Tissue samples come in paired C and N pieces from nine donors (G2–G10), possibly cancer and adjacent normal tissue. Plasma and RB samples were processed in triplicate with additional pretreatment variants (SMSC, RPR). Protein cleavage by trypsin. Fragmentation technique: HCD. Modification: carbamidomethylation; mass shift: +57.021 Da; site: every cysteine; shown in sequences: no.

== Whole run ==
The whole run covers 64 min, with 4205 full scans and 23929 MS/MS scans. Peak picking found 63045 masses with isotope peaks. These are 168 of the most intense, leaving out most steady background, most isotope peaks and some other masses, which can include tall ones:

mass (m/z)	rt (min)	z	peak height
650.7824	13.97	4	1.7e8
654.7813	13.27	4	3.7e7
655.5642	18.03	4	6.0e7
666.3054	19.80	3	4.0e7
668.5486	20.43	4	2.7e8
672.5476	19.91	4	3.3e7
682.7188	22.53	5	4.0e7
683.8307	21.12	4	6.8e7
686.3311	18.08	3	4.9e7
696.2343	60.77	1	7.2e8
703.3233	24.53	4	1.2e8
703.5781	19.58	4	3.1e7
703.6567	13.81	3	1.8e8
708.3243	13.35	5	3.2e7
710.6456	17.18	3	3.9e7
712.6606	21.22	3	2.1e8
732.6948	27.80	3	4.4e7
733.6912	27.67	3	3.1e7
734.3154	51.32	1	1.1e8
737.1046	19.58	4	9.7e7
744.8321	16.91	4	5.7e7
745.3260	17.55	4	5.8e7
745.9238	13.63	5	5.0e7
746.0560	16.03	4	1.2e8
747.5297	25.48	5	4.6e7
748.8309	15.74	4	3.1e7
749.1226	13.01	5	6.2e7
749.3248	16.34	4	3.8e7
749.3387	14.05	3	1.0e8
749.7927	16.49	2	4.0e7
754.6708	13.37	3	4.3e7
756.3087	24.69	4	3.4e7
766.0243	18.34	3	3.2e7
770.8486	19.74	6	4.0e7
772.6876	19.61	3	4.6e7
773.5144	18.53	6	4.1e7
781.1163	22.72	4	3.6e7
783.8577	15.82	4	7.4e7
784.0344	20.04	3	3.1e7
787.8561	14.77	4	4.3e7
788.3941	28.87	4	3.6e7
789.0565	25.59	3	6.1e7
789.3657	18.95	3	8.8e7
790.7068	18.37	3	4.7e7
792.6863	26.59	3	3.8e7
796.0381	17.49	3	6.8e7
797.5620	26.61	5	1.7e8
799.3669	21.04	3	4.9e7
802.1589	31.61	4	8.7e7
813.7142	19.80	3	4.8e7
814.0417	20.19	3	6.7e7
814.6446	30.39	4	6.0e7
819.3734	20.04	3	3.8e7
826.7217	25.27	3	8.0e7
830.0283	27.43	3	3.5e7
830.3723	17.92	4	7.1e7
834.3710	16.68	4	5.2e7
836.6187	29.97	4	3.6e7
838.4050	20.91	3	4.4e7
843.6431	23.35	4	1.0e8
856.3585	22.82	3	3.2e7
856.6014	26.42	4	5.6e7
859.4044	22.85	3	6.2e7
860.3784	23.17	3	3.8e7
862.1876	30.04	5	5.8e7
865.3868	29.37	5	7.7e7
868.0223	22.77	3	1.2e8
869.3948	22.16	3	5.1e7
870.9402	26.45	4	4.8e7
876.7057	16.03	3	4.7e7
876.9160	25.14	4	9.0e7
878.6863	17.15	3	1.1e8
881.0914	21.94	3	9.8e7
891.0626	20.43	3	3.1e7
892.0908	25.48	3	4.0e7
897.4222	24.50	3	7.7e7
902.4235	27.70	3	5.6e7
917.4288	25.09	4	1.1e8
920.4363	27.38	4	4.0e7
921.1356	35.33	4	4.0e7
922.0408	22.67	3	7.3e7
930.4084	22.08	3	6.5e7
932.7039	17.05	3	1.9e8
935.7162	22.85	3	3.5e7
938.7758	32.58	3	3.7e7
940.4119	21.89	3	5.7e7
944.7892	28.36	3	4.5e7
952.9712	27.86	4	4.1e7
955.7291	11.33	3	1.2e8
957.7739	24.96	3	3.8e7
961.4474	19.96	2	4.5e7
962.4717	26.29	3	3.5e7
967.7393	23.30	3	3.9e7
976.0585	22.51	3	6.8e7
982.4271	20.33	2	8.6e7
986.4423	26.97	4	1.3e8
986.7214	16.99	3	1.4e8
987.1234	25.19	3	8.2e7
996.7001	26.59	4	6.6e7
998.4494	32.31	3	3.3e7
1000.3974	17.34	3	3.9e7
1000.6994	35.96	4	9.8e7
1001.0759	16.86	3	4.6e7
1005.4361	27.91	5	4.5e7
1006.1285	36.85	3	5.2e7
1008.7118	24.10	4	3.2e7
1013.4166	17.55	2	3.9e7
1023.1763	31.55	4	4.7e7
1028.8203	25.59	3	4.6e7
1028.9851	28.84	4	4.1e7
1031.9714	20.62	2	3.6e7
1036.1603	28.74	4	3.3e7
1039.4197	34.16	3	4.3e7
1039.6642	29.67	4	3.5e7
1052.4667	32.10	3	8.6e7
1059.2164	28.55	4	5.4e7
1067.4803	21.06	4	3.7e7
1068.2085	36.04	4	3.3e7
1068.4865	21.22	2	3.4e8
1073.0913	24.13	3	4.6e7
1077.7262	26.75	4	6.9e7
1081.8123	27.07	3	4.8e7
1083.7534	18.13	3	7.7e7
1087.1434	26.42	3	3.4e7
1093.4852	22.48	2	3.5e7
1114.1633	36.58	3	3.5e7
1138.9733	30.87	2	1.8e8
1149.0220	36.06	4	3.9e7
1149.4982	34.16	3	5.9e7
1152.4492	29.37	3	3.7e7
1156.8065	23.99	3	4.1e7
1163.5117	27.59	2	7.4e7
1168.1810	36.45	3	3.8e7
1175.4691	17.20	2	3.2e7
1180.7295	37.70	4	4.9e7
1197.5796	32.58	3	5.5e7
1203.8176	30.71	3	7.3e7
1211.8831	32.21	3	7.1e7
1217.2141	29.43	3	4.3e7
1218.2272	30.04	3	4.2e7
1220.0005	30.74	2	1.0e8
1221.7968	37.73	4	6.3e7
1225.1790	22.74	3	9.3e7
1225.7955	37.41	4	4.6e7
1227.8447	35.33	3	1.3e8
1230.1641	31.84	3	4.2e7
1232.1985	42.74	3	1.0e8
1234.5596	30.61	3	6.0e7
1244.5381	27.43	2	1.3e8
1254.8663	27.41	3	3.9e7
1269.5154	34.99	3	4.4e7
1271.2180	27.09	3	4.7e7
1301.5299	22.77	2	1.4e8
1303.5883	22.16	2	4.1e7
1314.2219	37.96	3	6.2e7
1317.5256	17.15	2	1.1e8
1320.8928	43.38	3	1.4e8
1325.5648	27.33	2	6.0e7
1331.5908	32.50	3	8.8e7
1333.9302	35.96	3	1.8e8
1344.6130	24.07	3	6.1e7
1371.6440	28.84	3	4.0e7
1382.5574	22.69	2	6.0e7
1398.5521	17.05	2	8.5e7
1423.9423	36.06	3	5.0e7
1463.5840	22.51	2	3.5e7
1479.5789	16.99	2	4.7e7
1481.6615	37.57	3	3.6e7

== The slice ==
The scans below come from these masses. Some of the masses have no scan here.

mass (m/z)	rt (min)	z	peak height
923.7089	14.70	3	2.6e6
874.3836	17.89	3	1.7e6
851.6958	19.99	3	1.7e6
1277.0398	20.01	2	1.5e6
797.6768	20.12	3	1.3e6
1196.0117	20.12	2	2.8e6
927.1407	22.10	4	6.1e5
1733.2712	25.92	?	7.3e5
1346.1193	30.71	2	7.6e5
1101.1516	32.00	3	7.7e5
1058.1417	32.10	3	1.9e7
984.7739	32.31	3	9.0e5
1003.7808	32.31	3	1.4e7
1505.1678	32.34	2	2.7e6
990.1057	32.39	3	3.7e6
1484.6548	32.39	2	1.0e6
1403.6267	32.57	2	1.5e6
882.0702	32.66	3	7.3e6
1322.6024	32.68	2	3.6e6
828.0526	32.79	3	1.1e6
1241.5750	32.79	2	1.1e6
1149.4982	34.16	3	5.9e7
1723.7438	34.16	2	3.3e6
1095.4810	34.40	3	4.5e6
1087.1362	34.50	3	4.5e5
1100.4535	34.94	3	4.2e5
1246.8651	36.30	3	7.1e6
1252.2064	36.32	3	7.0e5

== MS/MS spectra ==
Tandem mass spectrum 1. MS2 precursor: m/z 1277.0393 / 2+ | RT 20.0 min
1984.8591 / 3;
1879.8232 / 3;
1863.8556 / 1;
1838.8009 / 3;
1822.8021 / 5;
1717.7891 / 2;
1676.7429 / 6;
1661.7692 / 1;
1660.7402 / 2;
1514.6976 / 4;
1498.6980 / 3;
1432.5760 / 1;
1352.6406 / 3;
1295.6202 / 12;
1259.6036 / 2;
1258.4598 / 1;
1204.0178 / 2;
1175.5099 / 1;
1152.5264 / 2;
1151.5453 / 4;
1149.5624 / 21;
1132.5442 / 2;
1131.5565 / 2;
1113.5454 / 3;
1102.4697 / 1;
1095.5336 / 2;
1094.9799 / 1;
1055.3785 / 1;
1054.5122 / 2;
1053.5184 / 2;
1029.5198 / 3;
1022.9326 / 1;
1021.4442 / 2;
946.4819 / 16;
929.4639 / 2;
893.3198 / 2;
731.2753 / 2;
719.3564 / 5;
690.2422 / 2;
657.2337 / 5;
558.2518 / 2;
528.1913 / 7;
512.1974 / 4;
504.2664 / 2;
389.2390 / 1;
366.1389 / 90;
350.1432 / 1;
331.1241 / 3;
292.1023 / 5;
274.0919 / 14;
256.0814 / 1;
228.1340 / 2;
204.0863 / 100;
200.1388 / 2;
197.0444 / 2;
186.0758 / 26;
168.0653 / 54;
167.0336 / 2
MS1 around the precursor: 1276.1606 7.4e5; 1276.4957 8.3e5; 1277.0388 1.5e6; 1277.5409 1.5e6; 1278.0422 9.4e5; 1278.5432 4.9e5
Peptide call: NISQDLEK carrying about 1607 Da of N-glycan of unsettled composition
Probability: 0.90
Marked peaks: 204.0863 = ox HexNAc; 366.1389 = ox HexHexNAc; 168.0653 = ox HexNAc-2H2O; 186.0758 = ox HexNAc-H2O; 1149.5624 = Y1; 946.4819 = Y0; 1295.6202 = Y1+Fuc; 528.1913 = ox Hex2HexNAc; 1676.7429 = Y4; 719.3564 = y6; 512.1974 = ox HexHexNAcFuc; 1514.6976 = Y3; 1352.6406 = Y2; 1838.8009 = Y5; 1498.6980 = Y2+Fuc; 331.1241 = int(SQD); 504.2664 = y4; 228.1340 = b2; 200.1388 = a2; 558.2518 = b5; 389.2390 = y3

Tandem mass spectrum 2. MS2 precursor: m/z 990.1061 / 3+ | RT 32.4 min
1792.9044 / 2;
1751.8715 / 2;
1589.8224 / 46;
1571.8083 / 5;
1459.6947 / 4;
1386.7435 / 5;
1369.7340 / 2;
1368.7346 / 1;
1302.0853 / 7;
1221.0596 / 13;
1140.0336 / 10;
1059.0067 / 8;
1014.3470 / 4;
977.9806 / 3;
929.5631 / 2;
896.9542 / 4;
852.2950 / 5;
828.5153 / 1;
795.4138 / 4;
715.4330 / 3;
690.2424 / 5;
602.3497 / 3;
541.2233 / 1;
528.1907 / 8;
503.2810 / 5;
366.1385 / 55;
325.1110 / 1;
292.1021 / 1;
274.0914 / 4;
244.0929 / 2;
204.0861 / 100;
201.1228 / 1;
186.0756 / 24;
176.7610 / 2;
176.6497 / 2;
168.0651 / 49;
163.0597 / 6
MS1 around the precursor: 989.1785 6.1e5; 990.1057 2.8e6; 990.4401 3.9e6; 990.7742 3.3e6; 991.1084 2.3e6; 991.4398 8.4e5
Peptide call: EVNDTLLVNELK, glycosylated (about 1582 Da of glycan, composition uncertain)
Probability: 0.90
Marked peaks: 204.0861 = ox HexNAc; 366.1385 = ox HexHexNAc; 168.0651 = ox HexNAc-2H2O; 1589.8224 = Y1; 186.0756 = ox HexNAc-H2O; 1140.0336 = Y5^2; 528.1907 = ox Hex2HexNAc; 1059.0067 = Y4^2; 1386.7435 = Y0; 503.2810 = y4; 896.9542 = Y2^2; 795.4138 = Y1^2; 715.4330 = y6; 977.9806 = Y3^2; 602.3497 = y5; 929.5631 = y8; 1792.9044 = Y2; 244.0929 = int(NE); 201.1228 = a2; 828.5153 = y7; 541.2233 = b5-H2O

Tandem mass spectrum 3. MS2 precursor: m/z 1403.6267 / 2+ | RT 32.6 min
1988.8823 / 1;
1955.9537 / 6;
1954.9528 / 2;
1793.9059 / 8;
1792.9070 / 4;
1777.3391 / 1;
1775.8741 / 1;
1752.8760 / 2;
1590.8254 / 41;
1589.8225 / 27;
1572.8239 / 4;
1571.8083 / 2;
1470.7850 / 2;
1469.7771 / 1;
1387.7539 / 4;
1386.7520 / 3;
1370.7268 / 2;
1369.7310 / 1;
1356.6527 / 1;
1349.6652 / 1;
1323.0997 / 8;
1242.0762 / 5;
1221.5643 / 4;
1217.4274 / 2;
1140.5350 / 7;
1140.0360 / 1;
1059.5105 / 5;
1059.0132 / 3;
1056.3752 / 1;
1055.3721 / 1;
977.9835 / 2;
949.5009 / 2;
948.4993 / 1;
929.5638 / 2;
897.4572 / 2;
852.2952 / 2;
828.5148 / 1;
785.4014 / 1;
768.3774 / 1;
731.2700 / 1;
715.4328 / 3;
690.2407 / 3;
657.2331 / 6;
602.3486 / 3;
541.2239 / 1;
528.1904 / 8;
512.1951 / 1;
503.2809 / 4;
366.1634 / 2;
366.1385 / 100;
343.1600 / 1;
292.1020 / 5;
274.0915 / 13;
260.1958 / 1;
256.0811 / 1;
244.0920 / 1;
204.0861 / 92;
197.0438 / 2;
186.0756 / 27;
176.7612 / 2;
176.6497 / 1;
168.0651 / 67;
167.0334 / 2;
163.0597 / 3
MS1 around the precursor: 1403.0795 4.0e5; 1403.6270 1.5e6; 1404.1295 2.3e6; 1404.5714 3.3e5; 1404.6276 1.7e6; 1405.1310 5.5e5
Peptide call: EVNDTLLVNELK plus an N-glycan near 1419 Da; its composition is open
Probability: 0.90
Marked peaks: 366.1385 = ox HexHexNAc; 204.0861 = ox HexNAc; 168.0651 = ox HexNAc-2H2O; 1590.8254 = Y1 iso1; 1589.8225 = Y1; 186.0756 = ox HexNAc-H2O; 528.1904 = ox Hex2HexNAc; 1793.9059 = Y2 iso1; 1059.5105 = Y4^2 iso1; 503.2809 = y4; 1792.9070 = Y2; 1387.7539 = Y0 iso1; 602.3486 = y5; 1386.7520 = Y0; 1059.0132 = Y4^2; 715.4328 = y6; 929.5638 = y8; 977.9835 = Y3^2; 1954.9528 = Y3; 1140.0360 = Y5^2; 768.3774 = b7-NH3; 828.5148 = y7; 260.1958 = y2; 541.2239 = b5-H2O; 785.4014 = b7; 343.1600 = b3; 244.0920 = int(NE)

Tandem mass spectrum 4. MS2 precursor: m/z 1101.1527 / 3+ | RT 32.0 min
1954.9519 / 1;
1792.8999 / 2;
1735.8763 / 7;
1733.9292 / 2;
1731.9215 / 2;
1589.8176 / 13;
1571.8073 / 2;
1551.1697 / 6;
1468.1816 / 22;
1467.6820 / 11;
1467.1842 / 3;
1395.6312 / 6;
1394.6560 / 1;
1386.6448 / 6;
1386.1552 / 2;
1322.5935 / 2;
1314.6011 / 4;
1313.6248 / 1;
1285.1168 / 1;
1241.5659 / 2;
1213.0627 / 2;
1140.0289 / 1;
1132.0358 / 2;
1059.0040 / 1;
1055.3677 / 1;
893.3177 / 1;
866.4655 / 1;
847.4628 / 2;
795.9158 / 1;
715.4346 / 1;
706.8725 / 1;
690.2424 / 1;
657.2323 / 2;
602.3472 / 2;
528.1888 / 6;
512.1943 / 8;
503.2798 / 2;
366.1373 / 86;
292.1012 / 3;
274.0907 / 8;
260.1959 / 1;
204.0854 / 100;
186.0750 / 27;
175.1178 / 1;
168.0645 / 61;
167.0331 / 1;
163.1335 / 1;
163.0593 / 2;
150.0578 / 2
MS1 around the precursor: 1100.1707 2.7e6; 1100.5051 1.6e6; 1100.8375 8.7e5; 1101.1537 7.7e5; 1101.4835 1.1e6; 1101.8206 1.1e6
Peptide call: EVNDTLLVNELK plus an N-glycan near 1915 Da; its composition is open
Probability: 0.90
Marked peaks: 204.0854 = ox HexNAc; 366.1373 = ox HexHexNAc; 168.0645 = ox HexNAc-2H2O; 186.0750 = ox HexNAc-H2O; 1589.8176 = Y1; 512.1943 = ox HexHexNAcFuc; 1735.8763 = Y1+Fuc; 528.1888 = ox Hex2HexNAc; 503.2798 = y4; 602.3472 = y5; 1792.8999 = Y2; 866.4655 = b8-H2O; 715.4346 = y6; 1954.9519 = Y3; 1059.0040 = Y4^2; 1140.0289 = Y5^2; 260.1959 = y2

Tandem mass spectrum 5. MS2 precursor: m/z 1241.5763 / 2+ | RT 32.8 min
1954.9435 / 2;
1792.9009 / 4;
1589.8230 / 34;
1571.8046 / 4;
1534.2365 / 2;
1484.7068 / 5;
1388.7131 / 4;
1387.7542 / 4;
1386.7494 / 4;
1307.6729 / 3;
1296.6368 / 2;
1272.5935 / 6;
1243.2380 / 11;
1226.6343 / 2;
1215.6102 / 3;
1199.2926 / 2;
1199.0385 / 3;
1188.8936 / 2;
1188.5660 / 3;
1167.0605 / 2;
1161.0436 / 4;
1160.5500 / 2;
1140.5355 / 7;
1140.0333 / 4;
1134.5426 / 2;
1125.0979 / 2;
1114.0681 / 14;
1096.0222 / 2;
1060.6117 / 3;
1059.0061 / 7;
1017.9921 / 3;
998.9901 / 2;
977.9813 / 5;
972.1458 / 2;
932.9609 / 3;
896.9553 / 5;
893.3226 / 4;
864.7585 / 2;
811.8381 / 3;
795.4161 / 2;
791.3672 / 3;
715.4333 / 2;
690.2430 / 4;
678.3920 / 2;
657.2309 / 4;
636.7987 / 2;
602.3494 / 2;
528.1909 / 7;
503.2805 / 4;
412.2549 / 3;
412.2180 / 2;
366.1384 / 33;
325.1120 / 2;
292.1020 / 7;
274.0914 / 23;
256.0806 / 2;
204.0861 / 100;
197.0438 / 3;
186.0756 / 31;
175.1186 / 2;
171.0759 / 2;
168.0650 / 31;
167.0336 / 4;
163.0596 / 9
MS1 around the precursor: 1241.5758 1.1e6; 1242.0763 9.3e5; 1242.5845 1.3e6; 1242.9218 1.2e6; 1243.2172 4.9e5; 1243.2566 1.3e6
Peptide call: EVNDTLLVNELK plus an N-glycan near 1095 Da; its composition is open
Probability: 0.90
Marked peaks: 204.0861 = ox HexNAc; 1589.8230 = Y1; 366.1384 = ox HexHexNAc; 168.0650 = ox HexNAc-2H2O; 186.0756 = ox HexNAc-H2O; 1059.0061 = Y4^2; 1140.5355 = Y5^2 iso1; 528.1909 = ox Hex2HexNAc; 977.9813 = Y3^2; 896.9553 = Y2^2; 503.2805 = y4; 1387.7542 = Y0 iso1; 1140.0333 = Y5^2; 1792.9009 = Y2; 1386.7494 = Y0; 1954.9435 = Y3; 602.3494 = y5; 715.4333 = y6; 795.4161 = Y1^2

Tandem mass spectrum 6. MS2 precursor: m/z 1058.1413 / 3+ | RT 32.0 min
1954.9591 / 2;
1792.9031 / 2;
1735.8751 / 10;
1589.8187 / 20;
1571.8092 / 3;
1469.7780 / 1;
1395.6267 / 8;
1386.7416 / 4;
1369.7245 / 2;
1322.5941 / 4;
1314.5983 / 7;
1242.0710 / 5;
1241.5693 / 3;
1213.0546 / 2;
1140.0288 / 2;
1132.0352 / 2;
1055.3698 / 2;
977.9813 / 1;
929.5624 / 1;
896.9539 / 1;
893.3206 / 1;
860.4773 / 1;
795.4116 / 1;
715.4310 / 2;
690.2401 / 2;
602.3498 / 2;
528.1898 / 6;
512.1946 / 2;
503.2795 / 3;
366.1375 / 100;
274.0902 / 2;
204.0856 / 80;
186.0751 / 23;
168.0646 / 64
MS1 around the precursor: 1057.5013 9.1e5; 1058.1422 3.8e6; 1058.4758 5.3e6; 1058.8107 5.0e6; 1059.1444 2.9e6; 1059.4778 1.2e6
Peptide call: EVNDTLLVNELK with an N-glycan of about 1785 Da, composition not settled, taking the precursor as the M+1 isotope peak
Probability: 0.90
Marked peaks: 366.1375 = ox HexHexNAc; 204.0856 = ox HexNAc; 168.0646 = ox HexNAc-2H2O; 186.0751 = ox HexNAc-H2O; 1589.8187 = Y1; 528.1898 = ox Hex2HexNAc; 1386.7416 = Y0; 503.2795 = y4; 715.4310 = y6; 1792.9031 = Y2; 602.3498 = y5; 1954.9591 = Y3; 1140.0288 = Y5^2; 929.5624 = y8; 795.4116 = Y1^2; 896.9539 = Y2^2; 977.9813 = Y3^2

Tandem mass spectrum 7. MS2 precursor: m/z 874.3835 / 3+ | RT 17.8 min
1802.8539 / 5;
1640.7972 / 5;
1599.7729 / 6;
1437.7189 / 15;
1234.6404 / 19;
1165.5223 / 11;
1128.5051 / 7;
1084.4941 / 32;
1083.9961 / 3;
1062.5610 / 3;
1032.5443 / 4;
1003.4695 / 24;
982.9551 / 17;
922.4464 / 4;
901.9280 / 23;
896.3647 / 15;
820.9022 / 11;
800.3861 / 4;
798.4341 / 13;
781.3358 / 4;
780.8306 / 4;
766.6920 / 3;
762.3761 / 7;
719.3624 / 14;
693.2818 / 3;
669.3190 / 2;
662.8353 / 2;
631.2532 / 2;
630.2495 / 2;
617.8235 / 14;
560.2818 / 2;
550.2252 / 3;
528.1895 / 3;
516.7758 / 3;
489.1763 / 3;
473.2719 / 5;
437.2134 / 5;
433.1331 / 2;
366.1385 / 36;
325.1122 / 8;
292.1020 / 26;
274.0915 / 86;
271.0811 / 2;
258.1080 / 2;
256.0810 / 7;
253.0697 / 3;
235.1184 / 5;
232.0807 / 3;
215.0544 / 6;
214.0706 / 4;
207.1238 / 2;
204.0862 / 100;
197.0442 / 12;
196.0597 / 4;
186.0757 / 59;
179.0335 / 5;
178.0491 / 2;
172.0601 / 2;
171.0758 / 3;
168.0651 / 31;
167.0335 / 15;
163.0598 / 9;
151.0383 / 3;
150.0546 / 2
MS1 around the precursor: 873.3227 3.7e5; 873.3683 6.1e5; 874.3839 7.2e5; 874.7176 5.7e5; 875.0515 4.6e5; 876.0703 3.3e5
Peptide call: no reliable match

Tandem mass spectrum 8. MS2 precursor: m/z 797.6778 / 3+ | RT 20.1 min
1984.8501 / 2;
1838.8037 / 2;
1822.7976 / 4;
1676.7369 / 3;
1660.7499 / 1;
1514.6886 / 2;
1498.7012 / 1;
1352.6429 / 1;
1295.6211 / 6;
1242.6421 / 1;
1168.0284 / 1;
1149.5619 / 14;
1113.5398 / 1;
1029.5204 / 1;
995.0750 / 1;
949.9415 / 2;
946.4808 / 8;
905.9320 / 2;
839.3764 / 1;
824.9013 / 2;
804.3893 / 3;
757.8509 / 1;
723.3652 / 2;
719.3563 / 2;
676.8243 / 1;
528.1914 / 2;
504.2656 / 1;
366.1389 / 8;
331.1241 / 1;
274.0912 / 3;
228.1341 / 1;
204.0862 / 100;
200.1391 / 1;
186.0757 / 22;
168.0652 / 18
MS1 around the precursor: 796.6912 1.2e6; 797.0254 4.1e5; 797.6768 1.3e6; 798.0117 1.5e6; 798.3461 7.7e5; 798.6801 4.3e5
Peptide call: N(+1444.53)ISQDLEK
Probability: 0.90
Marked peaks: 204.0862 = ox HexNAc; 186.0757 = ox HexNAc-H2O; 168.0652 = ox HexNAc-2H2O; 1149.5619 = Y1; 946.4808 = Y0; 366.1389 = ox HexHexNAc; 1295.6211 = Y1+Fuc; 1676.7369 = Y4; 1514.6886 = Y3; 528.1914 = ox Hex2HexNAc; 719.3563 = y6; 1838.8037 = Y5; 228.1341 = b2; 1352.6429 = Y2; 331.1241 = int(SQD); 676.8243 = Y2^2; 757.8509 = Y3^2; 504.2656 = y4; 1498.7012 = Y2+Fuc; 200.1391 = a2

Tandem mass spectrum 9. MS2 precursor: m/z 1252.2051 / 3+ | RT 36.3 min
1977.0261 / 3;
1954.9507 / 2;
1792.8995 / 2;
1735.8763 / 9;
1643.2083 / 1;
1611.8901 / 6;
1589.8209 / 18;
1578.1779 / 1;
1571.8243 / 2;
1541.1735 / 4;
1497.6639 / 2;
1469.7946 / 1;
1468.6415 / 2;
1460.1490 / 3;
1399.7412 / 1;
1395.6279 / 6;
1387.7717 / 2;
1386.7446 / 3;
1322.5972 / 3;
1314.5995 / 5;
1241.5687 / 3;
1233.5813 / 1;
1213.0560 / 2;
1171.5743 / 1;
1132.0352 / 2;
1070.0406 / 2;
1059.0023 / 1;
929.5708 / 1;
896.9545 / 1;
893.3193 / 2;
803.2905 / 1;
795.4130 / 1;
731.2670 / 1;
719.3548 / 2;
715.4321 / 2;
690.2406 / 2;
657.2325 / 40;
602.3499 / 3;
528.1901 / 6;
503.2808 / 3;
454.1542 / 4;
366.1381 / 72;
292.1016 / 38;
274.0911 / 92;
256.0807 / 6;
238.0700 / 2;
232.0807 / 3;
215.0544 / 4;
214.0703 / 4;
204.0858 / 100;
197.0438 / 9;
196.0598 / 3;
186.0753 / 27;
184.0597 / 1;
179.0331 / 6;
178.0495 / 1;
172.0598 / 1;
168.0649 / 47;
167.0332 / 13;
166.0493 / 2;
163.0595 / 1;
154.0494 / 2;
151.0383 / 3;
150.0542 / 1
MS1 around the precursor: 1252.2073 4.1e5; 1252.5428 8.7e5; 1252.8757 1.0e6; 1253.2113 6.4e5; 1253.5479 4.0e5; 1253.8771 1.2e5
Peptide call: EVNDTLLVNELK, glycosylated (about 2368 Da of glycan, composition uncertain)
Probability: 0.90
Marked peaks: 204.0858 = ox HexNAc; 274.0911 = ox NeuAc-H2O; 366.1381 = ox HexHexNAc; 168.0649 = ox HexNAc-2H2O; 657.2325 = ox HexHexNAcNeuAc; 292.1016 = ox NeuAc; 186.0753 = ox HexNAc-H2O; 1589.8209 = Y1; 1735.8763 = Y1+Fuc; 528.1901 = ox Hex2HexNAc; 503.2808 = y4; 1386.7446 = Y0; 602.3499 = y5; 715.4321 = y6; 1792.8995 = Y2; 1954.9507 = Y3; 795.4130 = Y1^2; 929.5708 = y8; 896.9545 = Y2^2; 1059.0023 = Y4^2

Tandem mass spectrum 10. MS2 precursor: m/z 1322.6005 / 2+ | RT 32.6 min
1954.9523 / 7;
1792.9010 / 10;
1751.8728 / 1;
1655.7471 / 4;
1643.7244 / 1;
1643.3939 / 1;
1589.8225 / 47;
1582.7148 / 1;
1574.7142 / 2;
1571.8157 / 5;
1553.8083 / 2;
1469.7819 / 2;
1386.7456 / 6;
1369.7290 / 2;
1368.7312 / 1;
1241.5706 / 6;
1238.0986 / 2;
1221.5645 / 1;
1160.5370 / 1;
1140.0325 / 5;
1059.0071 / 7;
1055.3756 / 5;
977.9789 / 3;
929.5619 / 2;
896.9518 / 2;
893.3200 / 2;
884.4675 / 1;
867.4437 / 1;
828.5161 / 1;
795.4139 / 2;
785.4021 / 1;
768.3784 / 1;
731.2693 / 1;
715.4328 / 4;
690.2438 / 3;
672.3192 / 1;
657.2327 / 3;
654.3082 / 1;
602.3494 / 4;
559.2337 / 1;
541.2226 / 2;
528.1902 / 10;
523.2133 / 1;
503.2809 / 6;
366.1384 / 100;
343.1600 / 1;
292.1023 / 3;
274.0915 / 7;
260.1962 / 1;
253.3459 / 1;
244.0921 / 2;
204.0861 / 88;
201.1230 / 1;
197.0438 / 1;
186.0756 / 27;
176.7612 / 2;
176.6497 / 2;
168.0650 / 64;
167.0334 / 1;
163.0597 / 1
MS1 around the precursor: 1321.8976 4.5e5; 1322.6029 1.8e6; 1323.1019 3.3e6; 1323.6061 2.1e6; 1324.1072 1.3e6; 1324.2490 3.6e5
Peptide call: EVNDTLLVNELK carrying about 1257 Da of N-glycan of unsettled composition
Probability: 0.90
Marked peaks: 366.1384 = ox HexHexNAc; 204.0861 = ox HexNAc; 168.0650 = ox HexNAc-2H2O; 1589.8225 = Y1; 186.0756 = ox HexNAc-H2O; 528.1902 = ox Hex2HexNAc; 1792.9010 = Y2; 1954.9523 = Y3; 1059.0071 = Y4^2; 503.2809 = y4; 1386.7456 = Y0; 1140.0325 = Y5^2; 715.4328 = y6; 602.3494 = y5; 977.9789 = Y3^2; 896.9518 = Y2^2; 929.5619 = y8; 541.2226 = b5-H2O; 244.0921 = int(NE); 795.4139 = Y1^2; 768.3784 = b7-NH3; 785.4021 = b7; 672.3192 = b6; 828.5161 = y7; 343.1600 = b3; 654.3082 = b6-H2O; 559.2337 = b5; 867.4437 = b8-NH3; 201.1230 = a2; 260.1962 = y2; 884.4675 = b8

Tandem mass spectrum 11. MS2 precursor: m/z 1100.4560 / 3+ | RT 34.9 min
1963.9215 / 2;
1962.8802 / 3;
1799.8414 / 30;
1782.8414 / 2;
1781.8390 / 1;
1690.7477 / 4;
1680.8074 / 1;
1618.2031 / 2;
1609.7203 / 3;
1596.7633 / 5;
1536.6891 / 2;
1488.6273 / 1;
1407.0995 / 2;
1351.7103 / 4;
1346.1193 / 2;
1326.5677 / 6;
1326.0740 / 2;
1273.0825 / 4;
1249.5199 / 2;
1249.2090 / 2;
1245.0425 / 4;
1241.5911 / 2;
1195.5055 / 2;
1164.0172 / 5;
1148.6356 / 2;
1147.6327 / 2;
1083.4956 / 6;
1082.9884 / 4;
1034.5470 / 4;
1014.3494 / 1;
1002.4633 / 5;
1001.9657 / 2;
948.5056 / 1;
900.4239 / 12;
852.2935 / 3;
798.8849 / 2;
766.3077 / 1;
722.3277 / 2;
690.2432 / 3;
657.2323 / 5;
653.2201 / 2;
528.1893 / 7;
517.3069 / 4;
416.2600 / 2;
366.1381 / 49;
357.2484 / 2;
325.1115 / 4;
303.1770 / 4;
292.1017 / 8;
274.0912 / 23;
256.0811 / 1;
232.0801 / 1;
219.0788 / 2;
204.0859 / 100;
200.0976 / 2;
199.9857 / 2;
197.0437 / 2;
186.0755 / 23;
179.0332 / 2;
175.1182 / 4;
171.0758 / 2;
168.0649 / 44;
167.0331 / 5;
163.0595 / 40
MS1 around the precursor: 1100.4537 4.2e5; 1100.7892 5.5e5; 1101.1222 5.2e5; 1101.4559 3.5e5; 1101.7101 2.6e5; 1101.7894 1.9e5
Peptide call: DMSDGFISNLTIQR, glycosylated (about 1703 Da of glycan, composition uncertain)
Probability: 0.90
Marked peaks: 204.0859 = ox HexNAc; 366.1381 = ox HexHexNAc; 168.0649 = ox HexNAc-2H2O; 1799.8414 = Y1; 186.0755 = ox HexNAc-H2O; 900.4239 = Y1^2; 528.1893 = ox Hex2HexNAc; 1083.4956 = Y3^2 iso1; 1002.4633 = Y2^2 iso1; 1164.0172 = Y4^2; 1596.7633 = Y0; 1082.9884 = Y3^2; 1245.0425 = Y5^2; 303.1770 = y2; 175.1182 = y1; 517.3069 = y4; 1001.9657 = Y2^2; 1148.6356 = y10; 416.2600 = y3; 653.2201 = b6; 722.3277 = Y3^3; 219.0788 = a2; 798.8849 = Y0^2; 766.3077 = b7

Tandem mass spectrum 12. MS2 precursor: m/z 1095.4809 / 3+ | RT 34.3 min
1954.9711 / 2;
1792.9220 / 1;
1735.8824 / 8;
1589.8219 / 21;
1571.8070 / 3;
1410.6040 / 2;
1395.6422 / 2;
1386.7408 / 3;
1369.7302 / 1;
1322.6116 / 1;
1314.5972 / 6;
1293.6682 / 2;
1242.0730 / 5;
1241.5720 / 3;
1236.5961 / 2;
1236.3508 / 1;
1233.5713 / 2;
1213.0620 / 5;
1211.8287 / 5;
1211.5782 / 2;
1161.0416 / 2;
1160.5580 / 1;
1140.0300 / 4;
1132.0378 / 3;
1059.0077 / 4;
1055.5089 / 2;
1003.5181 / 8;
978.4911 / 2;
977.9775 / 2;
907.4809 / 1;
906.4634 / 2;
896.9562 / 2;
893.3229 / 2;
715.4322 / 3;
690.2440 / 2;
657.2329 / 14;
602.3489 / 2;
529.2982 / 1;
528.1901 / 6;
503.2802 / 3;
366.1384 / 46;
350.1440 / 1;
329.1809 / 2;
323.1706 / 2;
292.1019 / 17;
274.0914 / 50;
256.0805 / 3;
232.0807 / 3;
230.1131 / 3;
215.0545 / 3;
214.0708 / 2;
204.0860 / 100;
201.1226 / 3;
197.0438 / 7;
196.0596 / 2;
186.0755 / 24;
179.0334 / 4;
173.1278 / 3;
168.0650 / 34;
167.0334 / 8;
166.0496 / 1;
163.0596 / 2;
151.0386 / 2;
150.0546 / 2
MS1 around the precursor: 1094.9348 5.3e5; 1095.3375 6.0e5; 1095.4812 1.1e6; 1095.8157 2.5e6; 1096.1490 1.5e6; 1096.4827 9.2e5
Peptide call: EVN(+1897.68)DTLLVNELK
Probability: 0.90
Marked peaks: 204.0860 = ox HexNAc; 274.0914 = ox NeuAc-H2O; 366.1384 = ox HexHexNAc; 168.0650 = ox HexNAc-2H2O; 186.0755 = ox HexNAc-H2O; 1589.8219 = Y1; 292.1019 = ox NeuAc; 657.2329 = ox HexHexNAcNeuAc; 1735.8824 = Y1+Fuc; 528.1901 = ox Hex2HexNAc; 1140.0300 = Y5^2; 1059.0077 = Y4^2; 1386.7408 = Y0; 503.2802 = y4; 715.4322 = y6; 201.1226 = a2; 896.9562 = Y2^2; 602.3489 = y5; 977.9775 = Y3^2; 1954.9711 = Y3; 1792.9220 = Y2

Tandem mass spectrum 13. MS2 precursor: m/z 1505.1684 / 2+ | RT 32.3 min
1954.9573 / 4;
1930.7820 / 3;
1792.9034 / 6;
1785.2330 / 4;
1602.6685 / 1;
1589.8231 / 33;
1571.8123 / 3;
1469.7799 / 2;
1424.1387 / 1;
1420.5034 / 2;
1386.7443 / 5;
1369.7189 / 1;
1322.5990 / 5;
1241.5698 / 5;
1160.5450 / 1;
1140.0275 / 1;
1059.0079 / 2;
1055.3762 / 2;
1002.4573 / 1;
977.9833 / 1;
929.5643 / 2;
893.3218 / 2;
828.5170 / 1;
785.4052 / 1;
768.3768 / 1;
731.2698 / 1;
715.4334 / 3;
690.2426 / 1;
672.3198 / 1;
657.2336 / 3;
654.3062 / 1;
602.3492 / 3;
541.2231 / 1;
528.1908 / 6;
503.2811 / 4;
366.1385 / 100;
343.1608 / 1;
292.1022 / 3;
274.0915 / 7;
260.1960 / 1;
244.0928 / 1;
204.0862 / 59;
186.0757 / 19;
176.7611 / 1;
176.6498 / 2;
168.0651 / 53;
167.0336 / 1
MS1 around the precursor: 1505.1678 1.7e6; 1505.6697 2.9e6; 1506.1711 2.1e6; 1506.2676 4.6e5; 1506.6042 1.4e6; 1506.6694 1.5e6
Peptide call: EVNDTLLVNELK plus an N-glycan near 1623 Da; its composition is open
Probability: 0.90
Marked peaks: 366.1385 = ox HexHexNAc; 204.0862 = ox HexNAc; 168.0651 = ox HexNAc-2H2O; 1589.8231 = Y1; 186.0757 = ox HexNAc-H2O; 1792.9034 = Y2; 528.1908 = ox Hex2HexNAc; 1386.7443 = Y0; 1954.9573 = Y3; 503.2811 = y4; 715.4334 = y6; 602.3492 = y5; 1059.0079 = Y4^2; 929.5643 = y8; 785.4052 = b7; 654.3062 = b6-H2O; 244.0928 = int(NE); 977.9833 = Y3^2; 541.2231 = b5-H2O; 768.3768 = b7-NH3; 343.1608 = b3; 260.1960 = y2; 672.3198 = b6; 828.5170 = y7; 1140.0275 = Y5^2

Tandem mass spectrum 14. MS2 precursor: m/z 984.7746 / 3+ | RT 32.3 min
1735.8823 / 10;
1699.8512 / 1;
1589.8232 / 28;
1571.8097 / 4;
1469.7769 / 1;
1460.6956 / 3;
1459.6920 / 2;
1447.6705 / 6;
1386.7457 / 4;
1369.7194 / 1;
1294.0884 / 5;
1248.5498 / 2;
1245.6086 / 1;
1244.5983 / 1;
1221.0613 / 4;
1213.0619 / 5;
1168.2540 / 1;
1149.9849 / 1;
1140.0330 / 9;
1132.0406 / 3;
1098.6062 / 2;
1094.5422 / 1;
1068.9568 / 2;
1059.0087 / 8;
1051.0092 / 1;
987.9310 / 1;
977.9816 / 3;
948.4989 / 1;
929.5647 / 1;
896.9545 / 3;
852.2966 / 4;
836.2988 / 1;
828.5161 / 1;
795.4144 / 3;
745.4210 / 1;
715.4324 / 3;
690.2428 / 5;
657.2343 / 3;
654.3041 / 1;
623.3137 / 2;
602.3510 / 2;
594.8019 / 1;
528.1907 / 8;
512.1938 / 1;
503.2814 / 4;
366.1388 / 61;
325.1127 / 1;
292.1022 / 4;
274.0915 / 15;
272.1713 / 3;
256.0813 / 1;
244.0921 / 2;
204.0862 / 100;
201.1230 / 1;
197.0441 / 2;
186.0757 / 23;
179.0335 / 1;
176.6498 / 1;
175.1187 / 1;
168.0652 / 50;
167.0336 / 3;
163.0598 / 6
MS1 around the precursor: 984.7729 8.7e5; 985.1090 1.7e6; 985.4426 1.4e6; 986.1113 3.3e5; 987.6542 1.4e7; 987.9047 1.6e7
Peptide call: EVNDTLLVNELK carrying about 1566 Da of N-glycan of unsettled composition
Probability: 0.90
Marked peaks: 204.0862 = ox HexNAc; 366.1388 = ox HexHexNAc; 168.0652 = ox HexNAc-2H2O; 1589.8232 = Y1; 186.0757 = ox HexNAc-H2O; 1735.8823 = Y1+Fuc; 1140.0330 = Y5^2; 528.1907 = ox Hex2HexNAc; 1059.0087 = Y4^2; 1386.7457 = Y0; 503.2814 = y4; 795.4144 = Y1^2; 977.9816 = Y3^2; 896.9545 = Y2^2; 715.4324 = y6; 602.3510 = y5; 244.0921 = int(NE); 512.1938 = ox HexHexNAcFuc; 654.3041 = b6-H2O; 201.1230 = a2; 828.5161 = y7; 929.5647 = y8

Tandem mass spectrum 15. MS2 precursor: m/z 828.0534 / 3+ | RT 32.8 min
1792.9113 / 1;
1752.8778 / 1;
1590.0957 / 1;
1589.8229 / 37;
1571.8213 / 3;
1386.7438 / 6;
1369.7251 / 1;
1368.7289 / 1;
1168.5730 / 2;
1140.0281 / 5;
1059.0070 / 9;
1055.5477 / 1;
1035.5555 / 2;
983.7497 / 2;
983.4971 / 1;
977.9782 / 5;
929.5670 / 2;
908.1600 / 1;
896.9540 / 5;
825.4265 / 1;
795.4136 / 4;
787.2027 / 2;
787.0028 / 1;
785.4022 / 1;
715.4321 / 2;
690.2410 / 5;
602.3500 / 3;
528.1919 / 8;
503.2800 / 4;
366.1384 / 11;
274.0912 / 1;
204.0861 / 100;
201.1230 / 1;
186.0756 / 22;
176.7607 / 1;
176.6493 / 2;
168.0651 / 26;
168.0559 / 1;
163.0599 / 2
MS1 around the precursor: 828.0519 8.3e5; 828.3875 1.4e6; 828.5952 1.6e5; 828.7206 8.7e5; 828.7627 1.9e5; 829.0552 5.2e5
Peptide call: EVN(+1095.40)DTLLVNELK
Probability: 0.90
Marked peaks: 204.0861 = ox HexNAc; 1589.8229 = Y1; 168.0651 = ox HexNAc-2H2O; 186.0756 = ox HexNAc-H2O; 366.1384 = ox HexHexNAc; 1059.0070 = Y4^2; 528.1919 = ox Hex2HexNAc; 1386.7438 = Y0; 977.9782 = Y3^2; 896.9540 = Y2^2; 1140.0281 = Y5^2; 795.4136 = Y1^2; 503.2800 = y4; 602.3500 = y5; 715.4321 = y6; 929.5670 = y8; 1792.9113 = Y2; 201.1230 = a2; 785.4022 = b7

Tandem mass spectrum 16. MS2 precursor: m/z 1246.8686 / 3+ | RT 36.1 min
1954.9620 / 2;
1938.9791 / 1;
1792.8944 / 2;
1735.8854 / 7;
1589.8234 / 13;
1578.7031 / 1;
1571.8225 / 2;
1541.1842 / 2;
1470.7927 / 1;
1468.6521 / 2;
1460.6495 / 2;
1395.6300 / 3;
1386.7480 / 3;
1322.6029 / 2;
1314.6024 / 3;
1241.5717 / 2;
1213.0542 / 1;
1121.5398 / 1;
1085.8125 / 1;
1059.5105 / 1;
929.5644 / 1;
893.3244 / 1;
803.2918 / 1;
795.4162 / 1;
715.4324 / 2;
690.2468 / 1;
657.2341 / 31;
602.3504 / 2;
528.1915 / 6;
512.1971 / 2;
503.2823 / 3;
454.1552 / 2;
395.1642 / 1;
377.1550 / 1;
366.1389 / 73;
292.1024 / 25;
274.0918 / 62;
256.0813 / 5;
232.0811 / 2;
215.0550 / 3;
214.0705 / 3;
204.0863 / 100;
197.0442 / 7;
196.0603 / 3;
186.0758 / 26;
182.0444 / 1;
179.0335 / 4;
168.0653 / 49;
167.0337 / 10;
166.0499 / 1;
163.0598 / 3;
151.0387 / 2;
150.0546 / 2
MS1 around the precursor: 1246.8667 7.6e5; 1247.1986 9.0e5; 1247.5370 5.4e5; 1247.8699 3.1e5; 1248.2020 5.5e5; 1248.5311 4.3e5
Peptide call: EVN(+2350.83)DTLLVNELK isolated at M+1
Probability: 0.90
Marked peaks: 204.0863 = ox HexNAc; 366.1389 = ox HexHexNAc; 274.0918 = ox NeuAc-H2O; 168.0653 = ox HexNAc-2H2O; 657.2341 = ox HexHexNAcNeuAc; 186.0758 = ox HexNAc-H2O; 292.1024 = ox NeuAc; 1589.8234 = Y1; 1735.8854 = Y1+Fuc; 528.1915 = ox Hex2HexNAc; 1386.7480 = Y0; 503.2823 = y4; 602.3504 = y5; 715.4324 = y6; 512.1971 = ox HexHexNAcFuc; 1792.8944 = Y2; 1954.9620 = Y3; 929.5644 = y8; 795.4162 = Y1^2; 1938.9791 = Y2+Fuc

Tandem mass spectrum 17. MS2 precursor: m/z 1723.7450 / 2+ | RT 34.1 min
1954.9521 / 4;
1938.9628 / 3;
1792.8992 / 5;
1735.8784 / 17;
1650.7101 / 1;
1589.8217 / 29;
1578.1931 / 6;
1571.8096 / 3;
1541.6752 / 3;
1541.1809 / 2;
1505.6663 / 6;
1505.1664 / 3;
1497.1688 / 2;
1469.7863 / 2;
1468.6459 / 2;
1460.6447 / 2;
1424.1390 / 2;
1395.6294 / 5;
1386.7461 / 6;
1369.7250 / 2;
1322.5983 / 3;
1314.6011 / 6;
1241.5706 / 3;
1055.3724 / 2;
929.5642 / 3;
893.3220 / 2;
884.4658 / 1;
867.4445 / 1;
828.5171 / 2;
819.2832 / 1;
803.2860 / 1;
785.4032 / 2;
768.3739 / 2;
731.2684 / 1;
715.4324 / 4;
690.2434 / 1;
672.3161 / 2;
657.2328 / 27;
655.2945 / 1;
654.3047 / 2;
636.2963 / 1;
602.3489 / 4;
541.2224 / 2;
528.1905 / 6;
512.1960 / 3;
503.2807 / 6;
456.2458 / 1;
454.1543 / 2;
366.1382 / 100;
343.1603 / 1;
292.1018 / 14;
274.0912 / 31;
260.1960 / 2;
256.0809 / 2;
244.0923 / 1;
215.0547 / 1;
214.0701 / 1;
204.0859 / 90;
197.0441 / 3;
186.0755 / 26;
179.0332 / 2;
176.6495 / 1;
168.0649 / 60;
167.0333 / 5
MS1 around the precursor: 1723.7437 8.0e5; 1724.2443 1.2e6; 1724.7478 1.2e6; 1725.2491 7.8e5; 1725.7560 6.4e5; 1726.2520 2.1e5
Peptide call: EVN(+2059.73)DTLLVNELK
Probability: 0.90
Marked peaks: 366.1382 = ox HexHexNAc; 204.0859 = ox HexNAc; 168.0649 = ox HexNAc-2H2O; 274.0912 = ox NeuAc-H2O; 1589.8217 = Y1; 657.2328 = ox HexHexNAcNeuAc; 186.0755 = ox HexNAc-H2O; 1735.8784 = Y1+Fuc; 292.1018 = ox NeuAc; 1386.7461 = Y0; 528.1905 = ox Hex2HexNAc; 503.2807 = y4; 1792.8992 = Y2; 715.4324 = y6; 602.3489 = y5; 1954.9521 = Y3; 1938.9628 = Y2+Fuc; 512.1960 = ox HexHexNAcFuc; 929.5642 = y8; 785.4032 = b7; 541.2224 = b5-H2O; 768.3739 = b7-NH3; 672.3161 = b6; 654.3047 = b6-H2O; 828.5171 = y7; 260.1960 = y2; 343.1603 = b3; 655.2945 = b6-NH3; 244.0923 = int(NE); 884.4658 = b8; 867.4445 = b8-NH3; 456.2458 = int(LVNE)

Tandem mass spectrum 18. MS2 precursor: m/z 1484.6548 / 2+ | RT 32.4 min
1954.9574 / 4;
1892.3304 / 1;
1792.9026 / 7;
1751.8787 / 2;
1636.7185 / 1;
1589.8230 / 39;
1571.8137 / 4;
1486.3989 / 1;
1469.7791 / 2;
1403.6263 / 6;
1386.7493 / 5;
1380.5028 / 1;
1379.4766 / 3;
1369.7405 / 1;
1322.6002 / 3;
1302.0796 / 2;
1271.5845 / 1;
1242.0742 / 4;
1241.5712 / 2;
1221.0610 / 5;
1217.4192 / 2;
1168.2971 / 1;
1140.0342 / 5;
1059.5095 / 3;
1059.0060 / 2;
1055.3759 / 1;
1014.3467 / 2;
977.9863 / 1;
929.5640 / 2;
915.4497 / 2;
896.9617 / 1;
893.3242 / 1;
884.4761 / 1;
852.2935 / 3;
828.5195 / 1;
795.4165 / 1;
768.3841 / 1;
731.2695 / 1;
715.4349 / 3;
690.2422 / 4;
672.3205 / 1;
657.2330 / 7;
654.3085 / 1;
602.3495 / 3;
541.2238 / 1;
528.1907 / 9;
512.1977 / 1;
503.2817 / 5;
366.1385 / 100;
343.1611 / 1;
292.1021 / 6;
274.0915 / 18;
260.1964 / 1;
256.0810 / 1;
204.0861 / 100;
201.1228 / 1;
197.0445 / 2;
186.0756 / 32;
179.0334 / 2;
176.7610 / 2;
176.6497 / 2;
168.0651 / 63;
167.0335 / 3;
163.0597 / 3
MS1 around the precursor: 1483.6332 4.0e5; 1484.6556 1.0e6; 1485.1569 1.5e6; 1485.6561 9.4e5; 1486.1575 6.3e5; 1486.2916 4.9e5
Peptide call: EVNDTLLVNELK plus an N-glycan near 1582 Da; its composition is open
Probability: 0.90
Marked peaks: 204.0861 = ox HexNAc; 366.1385 = ox HexHexNAc; 168.0651 = ox HexNAc-2H2O; 1589.8230 = Y1; 186.0756 = ox HexNAc-H2O; 528.1907 = ox Hex2HexNAc; 1792.9026 = Y2; 1386.7493 = Y0; 1140.0342 = Y5^2; 503.2817 = y4; 1954.9574 = Y3; 715.4349 = y6; 1059.5095 = Y4^2 iso1; 602.3495 = y5; 929.5640 = y8; 1059.0060 = Y4^2; 654.3085 = b6-H2O; 541.2238 = b5-H2O; 672.3205 = b6; 977.9863 = Y3^2; 828.5195 = y7; 896.9617 = Y2^2; 343.1611 = b3; 768.3841 = b7-NH3; 795.4165 = Y1^2; 884.4761 = b8; 201.1228 = a2; 260.1964 = y2

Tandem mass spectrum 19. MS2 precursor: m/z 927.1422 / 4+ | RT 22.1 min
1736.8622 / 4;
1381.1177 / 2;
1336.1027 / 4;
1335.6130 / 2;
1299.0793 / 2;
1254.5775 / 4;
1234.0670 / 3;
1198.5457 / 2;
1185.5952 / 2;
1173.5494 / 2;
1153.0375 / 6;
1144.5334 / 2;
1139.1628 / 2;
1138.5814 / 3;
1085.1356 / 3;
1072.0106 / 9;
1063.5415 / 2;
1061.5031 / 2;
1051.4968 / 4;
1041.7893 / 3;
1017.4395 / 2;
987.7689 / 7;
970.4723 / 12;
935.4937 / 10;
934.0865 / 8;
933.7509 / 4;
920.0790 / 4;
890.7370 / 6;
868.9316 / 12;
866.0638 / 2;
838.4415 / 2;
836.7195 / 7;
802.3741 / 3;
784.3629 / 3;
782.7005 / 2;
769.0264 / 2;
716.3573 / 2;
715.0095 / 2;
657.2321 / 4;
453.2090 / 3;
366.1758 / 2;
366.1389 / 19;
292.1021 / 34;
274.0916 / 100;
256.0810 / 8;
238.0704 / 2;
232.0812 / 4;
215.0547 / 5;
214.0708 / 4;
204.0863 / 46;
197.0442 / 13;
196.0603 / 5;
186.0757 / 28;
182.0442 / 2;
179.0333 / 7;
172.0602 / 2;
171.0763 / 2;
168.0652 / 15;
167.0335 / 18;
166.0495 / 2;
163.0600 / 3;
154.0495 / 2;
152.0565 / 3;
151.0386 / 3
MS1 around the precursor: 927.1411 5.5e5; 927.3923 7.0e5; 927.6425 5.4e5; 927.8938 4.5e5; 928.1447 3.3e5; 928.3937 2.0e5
Peptide call: unassigned

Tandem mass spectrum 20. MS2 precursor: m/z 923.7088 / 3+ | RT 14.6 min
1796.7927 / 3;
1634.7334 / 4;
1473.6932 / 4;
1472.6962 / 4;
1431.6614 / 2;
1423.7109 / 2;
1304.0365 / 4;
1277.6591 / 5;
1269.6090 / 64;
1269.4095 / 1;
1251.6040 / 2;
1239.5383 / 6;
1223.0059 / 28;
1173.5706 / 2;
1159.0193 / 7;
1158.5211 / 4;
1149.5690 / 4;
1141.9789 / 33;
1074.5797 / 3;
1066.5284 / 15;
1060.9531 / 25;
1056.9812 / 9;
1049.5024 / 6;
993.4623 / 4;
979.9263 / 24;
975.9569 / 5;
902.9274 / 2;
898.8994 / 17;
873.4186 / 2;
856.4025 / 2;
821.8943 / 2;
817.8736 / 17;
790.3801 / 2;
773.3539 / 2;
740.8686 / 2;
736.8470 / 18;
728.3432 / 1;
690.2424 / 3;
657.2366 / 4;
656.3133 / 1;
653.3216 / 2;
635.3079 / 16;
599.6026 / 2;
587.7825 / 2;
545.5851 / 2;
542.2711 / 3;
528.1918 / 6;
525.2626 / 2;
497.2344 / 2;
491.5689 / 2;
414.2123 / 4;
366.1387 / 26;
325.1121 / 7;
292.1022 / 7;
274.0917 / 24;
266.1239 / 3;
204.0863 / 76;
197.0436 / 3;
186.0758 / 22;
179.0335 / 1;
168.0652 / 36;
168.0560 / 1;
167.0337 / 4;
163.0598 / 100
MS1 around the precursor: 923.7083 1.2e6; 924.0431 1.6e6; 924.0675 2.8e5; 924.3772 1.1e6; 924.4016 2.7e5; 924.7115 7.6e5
Peptide call: YIHQNYTK with an N-glycan of about 1703 Da, composition not settled
Probability: 0.90
Marked peaks: 204.0863 = ox HexNAc; 1269.6090 = Y1; 168.0652 = ox HexNAc-2H2O; 366.1387 = ox HexHexNAc; 979.9263 = Y5^2; 186.0758 = ox HexNAc-H2O; 736.8470 = Y2^2; 817.8736 = Y3^2; 898.8994 = Y4^2; 635.3079 = y5-H2O; 1066.5284 = Y0; 528.1918 = ox Hex2HexNAc; 1473.6932 = Y2 iso1; 1472.6962 = Y2; 414.2123 = b3; 1634.7334 = Y3; 1796.7927 = Y4; 266.1239 = int(HQ); 542.2711 = b4; 790.3801 = y6; 525.2626 = y4; 599.6026 = Y4^3; 545.5851 = Y3^3; 491.5689 = Y2^3; 773.3539 = y6-NH3; 653.3216 = y5; 656.3133 = b5

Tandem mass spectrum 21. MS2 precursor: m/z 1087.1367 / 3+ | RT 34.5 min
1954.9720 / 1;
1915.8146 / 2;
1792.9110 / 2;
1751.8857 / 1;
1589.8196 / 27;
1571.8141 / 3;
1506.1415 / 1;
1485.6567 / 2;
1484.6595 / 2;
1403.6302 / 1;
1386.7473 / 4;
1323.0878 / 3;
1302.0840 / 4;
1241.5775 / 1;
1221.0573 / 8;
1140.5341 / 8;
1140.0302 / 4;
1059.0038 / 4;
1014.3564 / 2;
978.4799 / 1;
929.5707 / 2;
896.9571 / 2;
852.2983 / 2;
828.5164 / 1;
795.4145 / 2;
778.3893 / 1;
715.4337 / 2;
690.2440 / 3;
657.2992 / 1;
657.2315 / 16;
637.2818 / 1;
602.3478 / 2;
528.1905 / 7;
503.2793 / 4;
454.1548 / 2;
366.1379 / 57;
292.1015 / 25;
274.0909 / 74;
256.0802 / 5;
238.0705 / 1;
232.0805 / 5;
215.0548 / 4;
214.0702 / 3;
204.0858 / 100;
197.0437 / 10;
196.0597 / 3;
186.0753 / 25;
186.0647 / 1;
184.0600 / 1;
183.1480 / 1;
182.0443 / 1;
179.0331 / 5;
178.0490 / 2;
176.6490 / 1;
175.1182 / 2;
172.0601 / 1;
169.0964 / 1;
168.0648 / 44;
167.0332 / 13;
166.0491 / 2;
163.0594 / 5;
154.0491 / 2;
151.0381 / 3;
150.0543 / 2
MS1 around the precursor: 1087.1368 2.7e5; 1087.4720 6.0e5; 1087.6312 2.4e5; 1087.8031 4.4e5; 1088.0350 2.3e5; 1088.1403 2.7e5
Peptide call: EVN(+1872.65)DTLLVNELK
Probability: 0.90
Marked peaks: 204.0858 = ox HexNAc; 274.0909 = ox NeuAc-H2O; 366.1379 = ox HexHexNAc; 168.0648 = ox HexNAc-2H2O; 1589.8196 = Y1; 186.0753 = ox HexNAc-H2O; 292.1015 = ox NeuAc; 657.2315 = ox HexHexNAcNeuAc; 1140.5341 = Y5^2 iso1; 528.1905 = ox Hex2HexNAc; 1059.0038 = Y4^2; 1140.0302 = Y5^2; 1386.7473 = Y0; 503.2793 = y4; 896.9571 = Y2^2; 1792.9110 = Y2; 602.3478 = y5; 795.4145 = Y1^2; 715.4337 = y6; 929.5707 = y8; 1954.9720 = Y3; 828.5164 = y7

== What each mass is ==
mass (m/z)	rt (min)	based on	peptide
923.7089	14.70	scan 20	YIHQNYTK plus an N-glycan near 1703 Da; its composition is open
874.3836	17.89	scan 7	unknown
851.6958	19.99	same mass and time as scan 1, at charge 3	NISQDLEK carrying about 1607 Da of N-glycan of unsettled composition
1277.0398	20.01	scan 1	NISQDLEK with an N-glycan of about 1607 Da, composition not settled
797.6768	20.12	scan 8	N(+1444.53)ISQDLEK
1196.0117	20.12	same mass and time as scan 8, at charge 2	N(+1444.53)ISQDLEK
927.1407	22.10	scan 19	unknown
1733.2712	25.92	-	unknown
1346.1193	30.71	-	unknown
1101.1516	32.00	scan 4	EVNDTLLVNELK carrying about 1915 Da of N-glycan of unsettled composition
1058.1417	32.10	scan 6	EVNDTLLVNELK carrying about 1785 Da of N-glycan of unsettled composition, taking the precursor as the M+1 isotope peak
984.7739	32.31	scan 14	EVNDTLLVNELK with an N-glycan of about 1566 Da, composition not settled
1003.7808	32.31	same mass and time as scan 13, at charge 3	EVNDTLLVNELK carrying about 1623 Da of N-glycan of unsettled composition
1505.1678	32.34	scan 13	EVNDTLLVNELK, glycosylated (about 1623 Da of glycan, composition uncertain)
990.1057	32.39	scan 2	EVNDTLLVNELK with an N-glycan of about 1582 Da, composition not settled
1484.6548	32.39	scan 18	EVNDTLLVNELK, glycosylated (about 1582 Da of glycan, composition uncertain)
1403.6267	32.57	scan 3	EVNDTLLVNELK, glycosylated (about 1419 Da of glycan, composition uncertain)
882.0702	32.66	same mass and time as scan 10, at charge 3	EVNDTLLVNELK with an N-glycan of about 1257 Da, composition not settled
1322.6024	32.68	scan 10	EVNDTLLVNELK with an N-glycan of about 1257 Da, composition not settled
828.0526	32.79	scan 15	EVN(+1095.40)DTLLVNELK
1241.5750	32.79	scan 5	EVNDTLLVNELK plus an N-glycan near 1095 Da; its composition is open
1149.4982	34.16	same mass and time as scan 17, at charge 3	EVN(+2059.73)DTLLVNELK
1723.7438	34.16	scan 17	EVN(+2059.73)DTLLVNELK
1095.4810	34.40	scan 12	EVN(+1897.68)DTLLVNELK
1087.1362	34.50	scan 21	EVN(+1872.65)DTLLVNELK
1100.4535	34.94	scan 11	DMSDGFISNLTIQR, glycosylated (about 1703 Da of glycan, composition uncertain)
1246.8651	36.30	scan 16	EVN(+2350.83)DTLLVNELK isolated at M+1
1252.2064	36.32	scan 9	EVNDTLLVNELK, glycosylated (about 2368 Da of glycan, composition uncertain)